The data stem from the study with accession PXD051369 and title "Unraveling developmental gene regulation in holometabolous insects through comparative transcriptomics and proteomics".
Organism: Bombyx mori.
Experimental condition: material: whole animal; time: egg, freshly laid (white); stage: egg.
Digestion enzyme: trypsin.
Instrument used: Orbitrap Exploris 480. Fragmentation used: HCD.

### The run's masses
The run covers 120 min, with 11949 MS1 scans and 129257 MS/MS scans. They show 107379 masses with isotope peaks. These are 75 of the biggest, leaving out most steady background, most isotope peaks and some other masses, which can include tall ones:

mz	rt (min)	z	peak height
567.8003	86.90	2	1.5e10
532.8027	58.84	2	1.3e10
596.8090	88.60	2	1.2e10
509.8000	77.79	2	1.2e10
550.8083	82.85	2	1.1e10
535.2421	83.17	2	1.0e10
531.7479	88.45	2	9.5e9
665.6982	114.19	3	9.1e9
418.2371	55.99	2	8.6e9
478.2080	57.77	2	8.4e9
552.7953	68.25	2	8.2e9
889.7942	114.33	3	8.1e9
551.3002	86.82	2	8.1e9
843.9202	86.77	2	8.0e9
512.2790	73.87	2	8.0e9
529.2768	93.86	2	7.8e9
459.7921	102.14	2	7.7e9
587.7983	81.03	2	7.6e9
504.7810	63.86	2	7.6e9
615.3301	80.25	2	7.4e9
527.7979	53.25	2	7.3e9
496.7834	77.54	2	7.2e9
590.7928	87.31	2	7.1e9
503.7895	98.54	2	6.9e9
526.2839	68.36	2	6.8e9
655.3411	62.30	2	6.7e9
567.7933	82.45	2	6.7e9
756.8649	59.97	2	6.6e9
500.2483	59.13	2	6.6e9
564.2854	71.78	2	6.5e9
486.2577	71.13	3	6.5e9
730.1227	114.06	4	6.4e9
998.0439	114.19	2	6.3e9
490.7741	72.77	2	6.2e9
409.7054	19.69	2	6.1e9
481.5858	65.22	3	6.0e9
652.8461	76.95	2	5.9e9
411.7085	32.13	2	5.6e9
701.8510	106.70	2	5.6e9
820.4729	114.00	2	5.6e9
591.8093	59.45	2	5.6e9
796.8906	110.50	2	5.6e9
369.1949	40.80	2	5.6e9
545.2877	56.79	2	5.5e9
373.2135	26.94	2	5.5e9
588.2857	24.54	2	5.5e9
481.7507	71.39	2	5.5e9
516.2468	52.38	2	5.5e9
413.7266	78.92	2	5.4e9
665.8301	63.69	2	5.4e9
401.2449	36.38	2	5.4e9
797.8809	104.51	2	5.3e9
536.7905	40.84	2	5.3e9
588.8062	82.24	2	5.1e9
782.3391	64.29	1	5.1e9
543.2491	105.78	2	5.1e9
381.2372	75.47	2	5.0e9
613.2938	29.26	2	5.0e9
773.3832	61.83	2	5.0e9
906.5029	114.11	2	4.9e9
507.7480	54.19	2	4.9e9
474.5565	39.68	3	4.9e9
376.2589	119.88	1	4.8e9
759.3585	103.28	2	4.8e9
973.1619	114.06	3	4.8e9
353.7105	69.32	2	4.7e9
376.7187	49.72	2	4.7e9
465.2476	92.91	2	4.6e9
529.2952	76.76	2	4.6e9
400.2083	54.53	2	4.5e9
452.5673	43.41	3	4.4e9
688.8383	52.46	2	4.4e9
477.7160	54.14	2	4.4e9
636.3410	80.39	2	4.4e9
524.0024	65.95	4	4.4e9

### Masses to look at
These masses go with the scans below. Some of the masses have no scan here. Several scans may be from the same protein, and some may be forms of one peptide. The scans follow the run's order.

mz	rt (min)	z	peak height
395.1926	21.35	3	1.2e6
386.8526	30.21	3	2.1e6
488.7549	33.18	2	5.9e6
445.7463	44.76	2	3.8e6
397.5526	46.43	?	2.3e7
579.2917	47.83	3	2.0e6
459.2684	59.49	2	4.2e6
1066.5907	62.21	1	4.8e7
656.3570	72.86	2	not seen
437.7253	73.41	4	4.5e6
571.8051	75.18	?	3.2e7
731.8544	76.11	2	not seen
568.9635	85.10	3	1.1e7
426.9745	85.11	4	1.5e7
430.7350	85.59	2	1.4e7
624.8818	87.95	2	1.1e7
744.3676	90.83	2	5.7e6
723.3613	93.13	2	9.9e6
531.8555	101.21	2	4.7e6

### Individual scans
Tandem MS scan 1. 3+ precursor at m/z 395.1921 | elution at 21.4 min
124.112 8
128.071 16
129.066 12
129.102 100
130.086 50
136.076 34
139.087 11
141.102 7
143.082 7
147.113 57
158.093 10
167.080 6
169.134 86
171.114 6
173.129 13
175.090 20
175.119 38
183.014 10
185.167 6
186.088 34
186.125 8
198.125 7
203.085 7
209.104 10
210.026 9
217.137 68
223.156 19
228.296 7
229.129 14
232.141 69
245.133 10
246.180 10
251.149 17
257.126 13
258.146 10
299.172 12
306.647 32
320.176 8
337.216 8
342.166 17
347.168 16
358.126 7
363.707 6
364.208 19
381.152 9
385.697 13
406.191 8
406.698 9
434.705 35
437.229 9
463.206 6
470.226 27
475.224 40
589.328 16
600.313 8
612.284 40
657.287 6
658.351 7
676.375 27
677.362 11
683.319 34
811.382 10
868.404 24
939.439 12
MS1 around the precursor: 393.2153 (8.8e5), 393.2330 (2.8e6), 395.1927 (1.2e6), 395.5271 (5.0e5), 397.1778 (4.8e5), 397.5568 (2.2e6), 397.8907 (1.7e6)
What each peak is: y2 232.141, a2 217.137, y4 475.224, y5 612.284, y1 175.119, y9++ 434.705, int(AGG) 186.088, y6 683.319, y5++ 306.647, y10++ 470.226, y9 868.404, y6++ 342.166, y3 347.168, int(AGGA) 257.126, y10 939.439, y8 811.382, y1-NH3 158.093, b2 245.133, int(HQD) 381.152, y8++ 406.191
Putative peptide: IMAGGAAHQDGR (confidence 99%)
Source protein: Disks large 1 tumor suppressor protein (A0A8R2LZ14)

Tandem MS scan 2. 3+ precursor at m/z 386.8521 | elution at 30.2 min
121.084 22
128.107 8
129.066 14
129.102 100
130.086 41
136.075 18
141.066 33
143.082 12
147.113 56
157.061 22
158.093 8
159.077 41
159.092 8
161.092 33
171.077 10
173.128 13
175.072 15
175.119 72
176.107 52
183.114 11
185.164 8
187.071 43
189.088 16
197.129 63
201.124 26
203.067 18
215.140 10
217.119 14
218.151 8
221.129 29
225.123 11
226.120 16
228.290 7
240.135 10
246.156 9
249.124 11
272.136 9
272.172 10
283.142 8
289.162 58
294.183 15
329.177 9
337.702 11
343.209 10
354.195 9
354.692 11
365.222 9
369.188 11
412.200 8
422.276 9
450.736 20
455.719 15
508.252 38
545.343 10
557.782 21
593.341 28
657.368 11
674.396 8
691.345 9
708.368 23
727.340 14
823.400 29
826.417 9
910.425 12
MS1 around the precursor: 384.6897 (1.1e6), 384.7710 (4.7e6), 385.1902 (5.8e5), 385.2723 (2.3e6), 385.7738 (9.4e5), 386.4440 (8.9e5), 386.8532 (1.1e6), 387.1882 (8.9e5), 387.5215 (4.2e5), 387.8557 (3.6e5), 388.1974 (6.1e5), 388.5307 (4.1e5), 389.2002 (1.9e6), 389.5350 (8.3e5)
What each peak is: y1-H2O 129.102, y1 147.113, y1-NH3 130.086, a2 221.129, y7 823.400, y5 593.341, y6 708.368, y2 294.183, y8++ 455.719, y8 910.425, y6++ 354.692, b2 249.124, y3 422.276, y6-NH3 691.345, y7++ 412.200
Putative peptide: FTSDDGNKFK (confidence 99%)
Source protein: Uncharacterized protein (101736170, A0A8R1WL11)

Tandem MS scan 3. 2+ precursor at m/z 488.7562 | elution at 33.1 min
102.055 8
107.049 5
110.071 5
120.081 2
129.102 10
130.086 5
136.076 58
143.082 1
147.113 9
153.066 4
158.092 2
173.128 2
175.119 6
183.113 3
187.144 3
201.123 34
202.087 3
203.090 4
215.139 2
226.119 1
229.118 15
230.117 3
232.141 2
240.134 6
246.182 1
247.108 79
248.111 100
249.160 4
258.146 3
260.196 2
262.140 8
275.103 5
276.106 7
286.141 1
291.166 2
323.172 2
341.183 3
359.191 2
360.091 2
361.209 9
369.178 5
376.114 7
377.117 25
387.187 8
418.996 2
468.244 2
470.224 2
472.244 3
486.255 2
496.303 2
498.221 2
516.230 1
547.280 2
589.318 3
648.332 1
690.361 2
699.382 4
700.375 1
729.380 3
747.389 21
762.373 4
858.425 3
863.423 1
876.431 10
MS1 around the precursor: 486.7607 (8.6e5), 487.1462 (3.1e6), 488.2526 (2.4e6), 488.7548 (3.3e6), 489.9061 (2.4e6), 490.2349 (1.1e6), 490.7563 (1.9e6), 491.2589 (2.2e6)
What each peak is: y1 175.119, y7 762.373, a2 187.144, y2 232.141, y5 547.280, b2 215.139, y1-NH3 158.092, y6 648.332, y8 863.423
Putative peptide: LTNTSIDGR (confidence 90%)
Source protein: Uncharacterized protein (101745703, A0A8R2AF86)
Probably co-isolated: VEGTVEVDK (2+), giving y1 147.113, b2 229.118, y2 262.140, b3 286.141, y3 361.209, b4 387.187, b5 486.255, y5 589.318, y7 747.389, y8 876.431

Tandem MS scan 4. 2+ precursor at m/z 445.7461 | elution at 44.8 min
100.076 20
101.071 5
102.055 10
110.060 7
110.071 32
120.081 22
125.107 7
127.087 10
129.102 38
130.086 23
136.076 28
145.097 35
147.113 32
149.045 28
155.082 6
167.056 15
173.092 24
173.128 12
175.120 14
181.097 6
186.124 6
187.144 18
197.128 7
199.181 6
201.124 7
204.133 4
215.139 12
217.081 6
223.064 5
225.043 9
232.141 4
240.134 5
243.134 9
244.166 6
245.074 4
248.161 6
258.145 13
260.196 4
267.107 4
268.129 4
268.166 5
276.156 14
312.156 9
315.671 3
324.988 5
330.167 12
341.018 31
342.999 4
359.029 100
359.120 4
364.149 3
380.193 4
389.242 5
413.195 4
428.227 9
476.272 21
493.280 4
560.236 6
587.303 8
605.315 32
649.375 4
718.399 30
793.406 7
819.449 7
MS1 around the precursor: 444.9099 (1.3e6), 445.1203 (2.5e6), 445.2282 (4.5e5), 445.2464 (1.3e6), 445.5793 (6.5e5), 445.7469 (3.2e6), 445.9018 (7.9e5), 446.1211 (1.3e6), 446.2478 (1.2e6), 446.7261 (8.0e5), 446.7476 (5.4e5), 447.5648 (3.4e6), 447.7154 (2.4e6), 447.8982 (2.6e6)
What each peak is: y1-H2O 129.102, a2 145.097, y1 147.113, y5 605.315, y6 718.399, b2 173.092, y1-NH3 130.086, y4 476.272, y2 276.156, y2-H2O 258.145, int(LES) 330.167, Imm-E 102.055, int(LES-H2O) 312.156, y5-H2O 587.303, y7 819.449, b2-H2O 155.082, y3 389.242, b3-H2O 268.166
Putative peptide: ATLESIEK (confidence 99%)
Source protein: Uncharacterized protein (101736170, A0A8R1WL11)

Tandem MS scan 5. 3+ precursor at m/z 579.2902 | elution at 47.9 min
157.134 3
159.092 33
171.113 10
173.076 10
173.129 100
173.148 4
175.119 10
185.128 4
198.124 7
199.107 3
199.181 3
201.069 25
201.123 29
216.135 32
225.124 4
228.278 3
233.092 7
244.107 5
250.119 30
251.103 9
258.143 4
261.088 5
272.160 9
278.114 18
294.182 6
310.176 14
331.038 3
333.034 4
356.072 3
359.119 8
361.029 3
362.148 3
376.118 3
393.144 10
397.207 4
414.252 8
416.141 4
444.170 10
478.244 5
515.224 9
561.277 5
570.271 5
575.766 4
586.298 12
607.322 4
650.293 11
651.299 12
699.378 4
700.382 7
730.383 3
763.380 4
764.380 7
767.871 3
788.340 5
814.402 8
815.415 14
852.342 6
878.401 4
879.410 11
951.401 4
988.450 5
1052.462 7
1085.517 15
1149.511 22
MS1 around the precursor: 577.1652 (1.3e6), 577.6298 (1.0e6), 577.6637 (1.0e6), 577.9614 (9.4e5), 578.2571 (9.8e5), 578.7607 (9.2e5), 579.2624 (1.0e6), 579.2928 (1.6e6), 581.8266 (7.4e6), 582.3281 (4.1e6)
What each peak is: a2 173.129, b2 201.123, y10 1149.511, y10-CH4SO 1085.517, y15-H2O++ 815.415, int(VNDD) 444.170, b3 272.160, y9 1052.462, y7 852.342, y7-CH4SO 788.340, int(AVS) 258.143, y8 951.401, y14++ 767.871
Putative peptide: SLAVSKPTVNDDDM(ox)VK via the M+1 peak (confidence 70%)
Source protein: Vacuolar protein sorting-associated protein 4 (VPS4, D0FH76), if the peptide is right

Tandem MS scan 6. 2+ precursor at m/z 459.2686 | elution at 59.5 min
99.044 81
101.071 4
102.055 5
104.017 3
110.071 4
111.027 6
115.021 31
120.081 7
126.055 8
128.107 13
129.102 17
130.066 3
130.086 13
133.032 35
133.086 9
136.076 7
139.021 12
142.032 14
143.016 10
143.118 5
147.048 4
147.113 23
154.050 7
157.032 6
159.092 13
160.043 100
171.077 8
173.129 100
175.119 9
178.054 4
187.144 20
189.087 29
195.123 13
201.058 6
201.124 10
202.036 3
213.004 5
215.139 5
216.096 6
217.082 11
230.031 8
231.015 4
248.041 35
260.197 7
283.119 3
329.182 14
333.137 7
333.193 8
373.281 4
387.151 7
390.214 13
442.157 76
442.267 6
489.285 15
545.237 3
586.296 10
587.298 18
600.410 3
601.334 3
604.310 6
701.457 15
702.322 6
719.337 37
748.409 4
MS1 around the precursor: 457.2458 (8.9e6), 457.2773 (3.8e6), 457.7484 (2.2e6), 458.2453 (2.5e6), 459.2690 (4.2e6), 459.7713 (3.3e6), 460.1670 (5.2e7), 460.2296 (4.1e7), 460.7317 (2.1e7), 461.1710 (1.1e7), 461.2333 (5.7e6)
What each peak is: a2 189.087, y1 147.113, y1-H2O 129.102, y6 701.457, y1-NH3 130.086, b2 217.082, y2 260.197, Imm-E 102.055, y3 373.281, y5 600.410
Putative peptide: SETNLLIK (confidence 90%)
Source protein: Uncharacterized protein (101736170, A0A8R1WL11)

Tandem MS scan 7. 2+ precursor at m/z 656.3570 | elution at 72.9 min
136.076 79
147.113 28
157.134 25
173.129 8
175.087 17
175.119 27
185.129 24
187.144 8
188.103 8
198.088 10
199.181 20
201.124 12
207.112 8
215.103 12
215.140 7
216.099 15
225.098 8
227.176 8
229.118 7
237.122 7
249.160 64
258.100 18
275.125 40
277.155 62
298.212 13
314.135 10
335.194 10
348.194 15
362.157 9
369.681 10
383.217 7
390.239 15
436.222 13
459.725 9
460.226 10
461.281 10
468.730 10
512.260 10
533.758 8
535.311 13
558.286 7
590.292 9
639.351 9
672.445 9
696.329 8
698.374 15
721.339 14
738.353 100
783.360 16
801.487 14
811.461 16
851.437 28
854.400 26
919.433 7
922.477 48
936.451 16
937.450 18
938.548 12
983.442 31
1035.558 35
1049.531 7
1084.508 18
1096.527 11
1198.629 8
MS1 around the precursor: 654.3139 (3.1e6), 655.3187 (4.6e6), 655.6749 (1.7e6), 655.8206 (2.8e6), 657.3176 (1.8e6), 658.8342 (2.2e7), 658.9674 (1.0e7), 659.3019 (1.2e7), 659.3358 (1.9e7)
What each peak is: y6 738.353, Imm-Y 136.076, a2 249.160, b2 277.155, y8 922.477, y9 1035.558, y7 851.437, y1 175.119, int(IA-CO) 157.134, int(IA) 185.129, b3 390.239, int(YIA) 348.194, y6-NH3 721.339, int(IAL) 298.212, y4 512.260, b4 461.281, y6++ 369.681, y10 1198.629, y3 383.217
Putative peptide: IYIALPEEHAR (confidence 99%)
Source protein: Vacuolar protein sorting-associated protein 4 (VPS4, D0FH76)

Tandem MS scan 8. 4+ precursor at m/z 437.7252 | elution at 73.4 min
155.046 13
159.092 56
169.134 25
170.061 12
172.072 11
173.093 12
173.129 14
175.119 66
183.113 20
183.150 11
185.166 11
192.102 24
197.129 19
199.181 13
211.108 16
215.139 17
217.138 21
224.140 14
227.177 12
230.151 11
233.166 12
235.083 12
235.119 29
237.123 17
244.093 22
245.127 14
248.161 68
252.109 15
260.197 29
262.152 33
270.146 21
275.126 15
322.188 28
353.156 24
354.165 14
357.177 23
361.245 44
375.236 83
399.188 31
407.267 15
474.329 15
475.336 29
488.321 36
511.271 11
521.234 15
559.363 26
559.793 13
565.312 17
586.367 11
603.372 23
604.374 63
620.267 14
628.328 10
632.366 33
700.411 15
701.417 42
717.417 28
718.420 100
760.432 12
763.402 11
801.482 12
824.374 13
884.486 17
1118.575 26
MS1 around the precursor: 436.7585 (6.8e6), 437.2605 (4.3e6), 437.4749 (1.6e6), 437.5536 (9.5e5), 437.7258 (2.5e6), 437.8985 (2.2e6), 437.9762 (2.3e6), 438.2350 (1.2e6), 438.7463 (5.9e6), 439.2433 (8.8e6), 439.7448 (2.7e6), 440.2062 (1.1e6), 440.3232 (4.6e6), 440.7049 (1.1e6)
What each peak is: Imm-W 159.092, y2 260.197, y8 1118.575, y3 407.267, y8++ 559.793, y7++ 511.271, y9++ 628.328
Putative peptide: LYTNHPHYQWFLK via the M+1 peak (confidence 65%)
Source protein: Uncharacterized protein (101736170, A0A8R1WL11), if the peptide is right

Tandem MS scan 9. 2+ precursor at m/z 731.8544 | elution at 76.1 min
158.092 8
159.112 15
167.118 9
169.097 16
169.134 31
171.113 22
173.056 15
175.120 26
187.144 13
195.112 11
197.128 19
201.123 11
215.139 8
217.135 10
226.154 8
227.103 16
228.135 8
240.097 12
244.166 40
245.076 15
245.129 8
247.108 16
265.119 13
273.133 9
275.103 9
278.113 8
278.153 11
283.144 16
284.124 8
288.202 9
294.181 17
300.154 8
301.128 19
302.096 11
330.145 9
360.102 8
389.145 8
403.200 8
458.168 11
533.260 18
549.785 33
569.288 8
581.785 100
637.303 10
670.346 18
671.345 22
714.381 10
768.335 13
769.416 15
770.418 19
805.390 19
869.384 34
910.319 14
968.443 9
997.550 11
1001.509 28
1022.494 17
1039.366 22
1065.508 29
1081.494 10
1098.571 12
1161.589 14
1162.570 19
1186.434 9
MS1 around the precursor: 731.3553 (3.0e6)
What each peak is: y10++ 581.785, y7 869.384, y10-CH4SO++ 549.785, y9 1065.508, y9-CH4SO 1001.509, y1 175.120, b2 171.113, y7-CH4SO 805.390, y10 1162.570, y9++ 533.260, int(PPV) 294.181, y6 768.335, y5 637.303, y8 968.443, y2 288.202, y1-NH3 158.092, b3 300.154, int(GEP) 284.124
Putative peptide: LGEPPVTMSDM(ox)LR via the M+1 peak (confidence 85%); else LGEPPVTM(ox)SDMLR via the M+1 peak (confidence 5%)
Source protein: Vacuolar protein sorting-associated protein 4 (VPS4, D0FH76)

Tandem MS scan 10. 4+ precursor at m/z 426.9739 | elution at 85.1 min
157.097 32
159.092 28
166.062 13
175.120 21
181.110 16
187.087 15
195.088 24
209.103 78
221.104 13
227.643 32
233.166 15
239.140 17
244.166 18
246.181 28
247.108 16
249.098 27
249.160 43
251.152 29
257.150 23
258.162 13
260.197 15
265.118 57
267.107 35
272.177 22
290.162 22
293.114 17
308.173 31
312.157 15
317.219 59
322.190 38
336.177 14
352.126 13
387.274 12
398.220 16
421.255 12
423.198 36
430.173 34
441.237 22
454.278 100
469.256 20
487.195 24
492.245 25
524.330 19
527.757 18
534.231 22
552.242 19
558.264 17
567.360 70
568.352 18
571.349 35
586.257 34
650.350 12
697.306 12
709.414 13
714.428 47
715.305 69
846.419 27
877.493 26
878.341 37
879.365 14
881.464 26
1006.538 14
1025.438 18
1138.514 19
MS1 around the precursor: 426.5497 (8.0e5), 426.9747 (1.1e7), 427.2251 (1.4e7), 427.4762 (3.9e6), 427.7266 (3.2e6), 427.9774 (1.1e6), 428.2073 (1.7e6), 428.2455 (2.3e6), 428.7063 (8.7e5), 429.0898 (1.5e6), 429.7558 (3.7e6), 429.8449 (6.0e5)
What each peak is: y4 454.278, y5 567.360, y3 317.219, y6 714.428, a2 249.160, int(LHA) 322.190, int(EHGV) 423.198, int(YEH) 430.173, y4++ 227.643, int(HAV) 308.173, y2 246.181, y7 877.493, int(YEHG) 487.195, int(FLHA) 469.256, b9 1138.514, int(FLH) 398.220, y8+++ 336.177, y8 1006.538, y11++ 650.350, int(LHAV) 421.255
Putative peptide: LYEHGVEYFLHAVK (confidence 99%)
Source protein: Vacuolar protein sorting-associated protein 4 (VPS4, D0FH76)

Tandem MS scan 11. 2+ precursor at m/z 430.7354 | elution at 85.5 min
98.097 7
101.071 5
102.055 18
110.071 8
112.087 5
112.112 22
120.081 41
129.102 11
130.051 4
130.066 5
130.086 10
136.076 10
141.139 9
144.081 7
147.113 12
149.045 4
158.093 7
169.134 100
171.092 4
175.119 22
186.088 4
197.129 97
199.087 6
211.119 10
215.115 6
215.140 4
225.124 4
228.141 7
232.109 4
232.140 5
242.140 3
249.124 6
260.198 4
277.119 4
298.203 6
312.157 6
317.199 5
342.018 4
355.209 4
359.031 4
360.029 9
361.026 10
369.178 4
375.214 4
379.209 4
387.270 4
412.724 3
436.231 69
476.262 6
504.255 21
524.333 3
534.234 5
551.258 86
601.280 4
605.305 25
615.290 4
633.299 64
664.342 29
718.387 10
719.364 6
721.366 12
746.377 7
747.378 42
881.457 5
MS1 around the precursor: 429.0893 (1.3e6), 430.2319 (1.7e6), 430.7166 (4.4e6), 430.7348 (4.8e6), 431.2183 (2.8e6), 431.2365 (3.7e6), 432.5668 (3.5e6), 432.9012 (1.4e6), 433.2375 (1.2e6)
What each peak is: no ion series assigned
Putative peptide: unknown

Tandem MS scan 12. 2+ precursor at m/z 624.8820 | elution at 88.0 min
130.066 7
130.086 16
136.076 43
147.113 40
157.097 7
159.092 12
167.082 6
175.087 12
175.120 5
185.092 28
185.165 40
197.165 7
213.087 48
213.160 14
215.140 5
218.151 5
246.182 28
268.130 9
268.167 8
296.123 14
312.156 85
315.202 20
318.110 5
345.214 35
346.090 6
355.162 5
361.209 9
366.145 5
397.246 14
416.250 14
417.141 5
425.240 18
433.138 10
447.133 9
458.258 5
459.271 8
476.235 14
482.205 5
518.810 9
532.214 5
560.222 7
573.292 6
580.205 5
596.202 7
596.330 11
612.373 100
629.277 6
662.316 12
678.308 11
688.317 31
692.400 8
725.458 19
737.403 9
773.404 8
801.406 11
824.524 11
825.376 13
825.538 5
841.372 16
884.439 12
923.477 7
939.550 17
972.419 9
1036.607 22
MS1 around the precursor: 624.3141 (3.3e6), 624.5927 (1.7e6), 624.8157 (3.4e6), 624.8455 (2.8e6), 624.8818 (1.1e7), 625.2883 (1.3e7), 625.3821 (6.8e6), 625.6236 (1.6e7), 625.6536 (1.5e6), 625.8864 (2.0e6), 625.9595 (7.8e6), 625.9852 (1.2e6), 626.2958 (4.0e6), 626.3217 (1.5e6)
What each peak is: y6 612.373, int(VPD) 312.156, a2 185.165, y1 147.113, y3 345.214, y10 1036.607, y7 725.458, b4 425.240, y9 939.550, y1-NH3 130.086, b2 213.160, y4 416.250, a4 397.246, y8 824.524, y10++ 518.810, int(PVA) 268.167
Putative peptide: IVPDVIPVAPTK (confidence 99%)
Source protein: Uncharacterized protein (101745703, A0A8R2AF86)
Probably co-isolated: KITDDDLTM(ox)YWDDVK (3+), giving y2 246.182, y3 361.209, y4 476.235, b5 573.292, y5 662.316, b6 688.317, b7 801.406, y6 825.376, y7 972.419

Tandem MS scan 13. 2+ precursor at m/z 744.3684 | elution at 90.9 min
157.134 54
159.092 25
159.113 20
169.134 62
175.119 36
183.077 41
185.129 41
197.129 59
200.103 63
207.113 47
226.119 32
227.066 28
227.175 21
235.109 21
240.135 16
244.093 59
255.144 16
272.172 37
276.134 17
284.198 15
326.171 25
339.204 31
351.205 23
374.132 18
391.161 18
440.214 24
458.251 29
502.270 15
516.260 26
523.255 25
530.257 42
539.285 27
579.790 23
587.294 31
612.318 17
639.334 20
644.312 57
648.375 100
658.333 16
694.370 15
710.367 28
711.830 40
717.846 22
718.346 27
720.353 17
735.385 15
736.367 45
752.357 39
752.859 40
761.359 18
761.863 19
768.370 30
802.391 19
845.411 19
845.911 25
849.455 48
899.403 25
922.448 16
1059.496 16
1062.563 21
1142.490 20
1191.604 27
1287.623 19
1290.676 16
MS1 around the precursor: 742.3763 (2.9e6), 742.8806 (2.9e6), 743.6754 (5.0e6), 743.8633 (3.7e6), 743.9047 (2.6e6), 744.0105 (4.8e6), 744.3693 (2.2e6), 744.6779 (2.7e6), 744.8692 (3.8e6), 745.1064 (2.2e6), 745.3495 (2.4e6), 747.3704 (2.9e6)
What each peak is: no ion series assigned
Putative peptide: no confident match

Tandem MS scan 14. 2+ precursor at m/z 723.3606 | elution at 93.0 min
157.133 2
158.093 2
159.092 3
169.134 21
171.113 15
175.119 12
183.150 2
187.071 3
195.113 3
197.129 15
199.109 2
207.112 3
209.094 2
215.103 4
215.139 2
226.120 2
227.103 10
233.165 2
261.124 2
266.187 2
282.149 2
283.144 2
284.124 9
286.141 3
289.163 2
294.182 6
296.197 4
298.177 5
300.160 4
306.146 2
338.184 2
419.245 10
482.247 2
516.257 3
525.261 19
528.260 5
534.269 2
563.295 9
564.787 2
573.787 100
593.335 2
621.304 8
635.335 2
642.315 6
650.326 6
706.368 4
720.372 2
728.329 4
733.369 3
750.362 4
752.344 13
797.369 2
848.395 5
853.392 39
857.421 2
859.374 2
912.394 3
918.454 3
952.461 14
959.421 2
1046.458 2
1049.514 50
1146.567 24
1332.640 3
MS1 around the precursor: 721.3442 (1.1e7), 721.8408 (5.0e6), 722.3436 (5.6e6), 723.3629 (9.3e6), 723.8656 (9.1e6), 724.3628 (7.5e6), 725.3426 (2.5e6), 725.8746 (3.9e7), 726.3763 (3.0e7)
What each peak is: y10++ 573.787, y9 1049.514, y7 853.392, y10 1146.567, int(PV-CO) 169.134, y9++ 525.261, int(PV) 197.129, b2 171.113, y8 952.461, y6 752.344, y1 175.119, y3 419.245, int(EP) 227.103, int(GEP) 284.124, y5 621.304, int(PPV) 294.182, int(PVT) 298.177, b3 300.160, y12 1332.640, y4-H2O 516.257, int(PP) 195.113, int(GE) 187.071, b3-H2O 282.149, y10-H2O++ 564.787, int(EP-CO) 199.109, y1-NH3 158.093, int(EP-H2O) 209.094, b6 593.335, y4 534.269
Putative peptide: LGEPPVTMSDMLR (confidence 99%)
Source protein: Vacuolar protein sorting-associated protein 4 (VPS4, D0FH76)

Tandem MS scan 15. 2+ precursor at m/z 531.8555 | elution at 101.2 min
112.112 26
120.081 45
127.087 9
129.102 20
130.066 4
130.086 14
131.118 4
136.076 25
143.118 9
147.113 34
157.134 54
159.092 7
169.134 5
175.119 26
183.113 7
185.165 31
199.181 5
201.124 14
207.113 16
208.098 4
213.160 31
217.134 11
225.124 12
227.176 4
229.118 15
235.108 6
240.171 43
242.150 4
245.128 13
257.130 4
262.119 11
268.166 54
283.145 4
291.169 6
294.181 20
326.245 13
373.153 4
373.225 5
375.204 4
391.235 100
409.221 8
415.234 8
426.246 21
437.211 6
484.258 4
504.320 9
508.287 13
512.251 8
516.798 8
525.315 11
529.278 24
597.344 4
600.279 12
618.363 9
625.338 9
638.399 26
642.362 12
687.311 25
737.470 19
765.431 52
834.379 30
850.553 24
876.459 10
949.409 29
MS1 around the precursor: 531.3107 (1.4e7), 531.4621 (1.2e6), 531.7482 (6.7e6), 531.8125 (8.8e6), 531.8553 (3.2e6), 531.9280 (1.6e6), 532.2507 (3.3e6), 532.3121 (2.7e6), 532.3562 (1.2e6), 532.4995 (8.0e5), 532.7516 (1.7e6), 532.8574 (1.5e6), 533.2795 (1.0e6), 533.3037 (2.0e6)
What each peak is: b2 213.160, a2 185.165, y1 175.119, y6 638.399, y8 850.553, y4 426.246, y7 737.470, y5-NH3 508.287, b3 326.245, y5 525.315, y4-NH3 409.221
Putative peptide: VLLVLVPGPR (confidence 99%)
Source protein: Disks large 1 tumor suppressor protein (A0A8R2LZ14)
Probably co-isolated: IDFSYFDR (2+), giving b2 229.118, y3 437.211, y4 600.279, y5 687.311, y6 834.379, y7 949.409

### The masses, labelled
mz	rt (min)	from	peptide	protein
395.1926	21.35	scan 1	IMAGGAAHQDGR	Disks large 1 tumor suppressor protein (A0A8R2LZ14)
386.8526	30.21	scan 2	FTSDDGNKFK	Uncharacterized protein (A0A8R1WL11)
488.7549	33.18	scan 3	LTNTSIDGR	Uncharacterized protein (A0A8R2AF86)
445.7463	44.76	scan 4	ATLESIEK	Uncharacterized protein (A0A8R1WL11)
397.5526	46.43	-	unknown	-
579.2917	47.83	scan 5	SLAVSKPTVNDDDM(ox)VK via the M+1 peak (uncertain)	VPS4, if the peptide is right
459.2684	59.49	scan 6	SETNLLIK	Uncharacterized protein (A0A8R1WL11)
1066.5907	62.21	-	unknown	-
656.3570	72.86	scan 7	IYIALPEEHAR	VPS4
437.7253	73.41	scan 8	LYTNHPHYQWFLK via the M+1 peak (uncertain)	Uncharacterized protein (A0A8R1WL11), if the peptide is right
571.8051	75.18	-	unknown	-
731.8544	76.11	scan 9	LGEPPVTMSDM(ox)LR via the M+1 peak (site uncertain)	VPS4
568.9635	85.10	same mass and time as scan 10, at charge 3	LYEHGVEYFLHAVK	VPS4
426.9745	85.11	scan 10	LYEHGVEYFLHAVK	VPS4
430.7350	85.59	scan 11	unknown	-
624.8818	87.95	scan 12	IVPDVIPVAPTK	Uncharacterized protein (A0A8R2AF86)
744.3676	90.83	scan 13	unknown	-
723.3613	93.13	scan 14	LGEPPVTMSDMLR	VPS4
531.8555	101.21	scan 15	VLLVLVPGPR	Disks large 1 tumor suppressor protein (A0A8R2LZ14)

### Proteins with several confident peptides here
- Scans 1 and 15: 2 peptides of Disks large 1 tumor suppressor protein (A0A8R2LZ14). These scans cover residues 315-326 and 365-374 of its 887 residues.
- Scans 2, 4 and 6: 3 peptides of Uncharacterized protein (101736170, A0A8R1WL11). These scans cover residues 10-17, 59-66 and 86-95 of its 161 residues. Scan 8 may belong here too.
- Scans 3 and 12: 2 peptides of Uncharacterized protein (101745703, A0A8R2AF86). These scans cover residues 13-24 and 137-145 of its 185 residues.
- Scans 7, 9, 10 and 14: 3 peptides of Vacuolar protein sorting-associated protein 4 (VPS4, D0FH76). These scans cover residues 32-45, 290-300 and 398-410 of its 438 residues. Scan 5 may belong here too.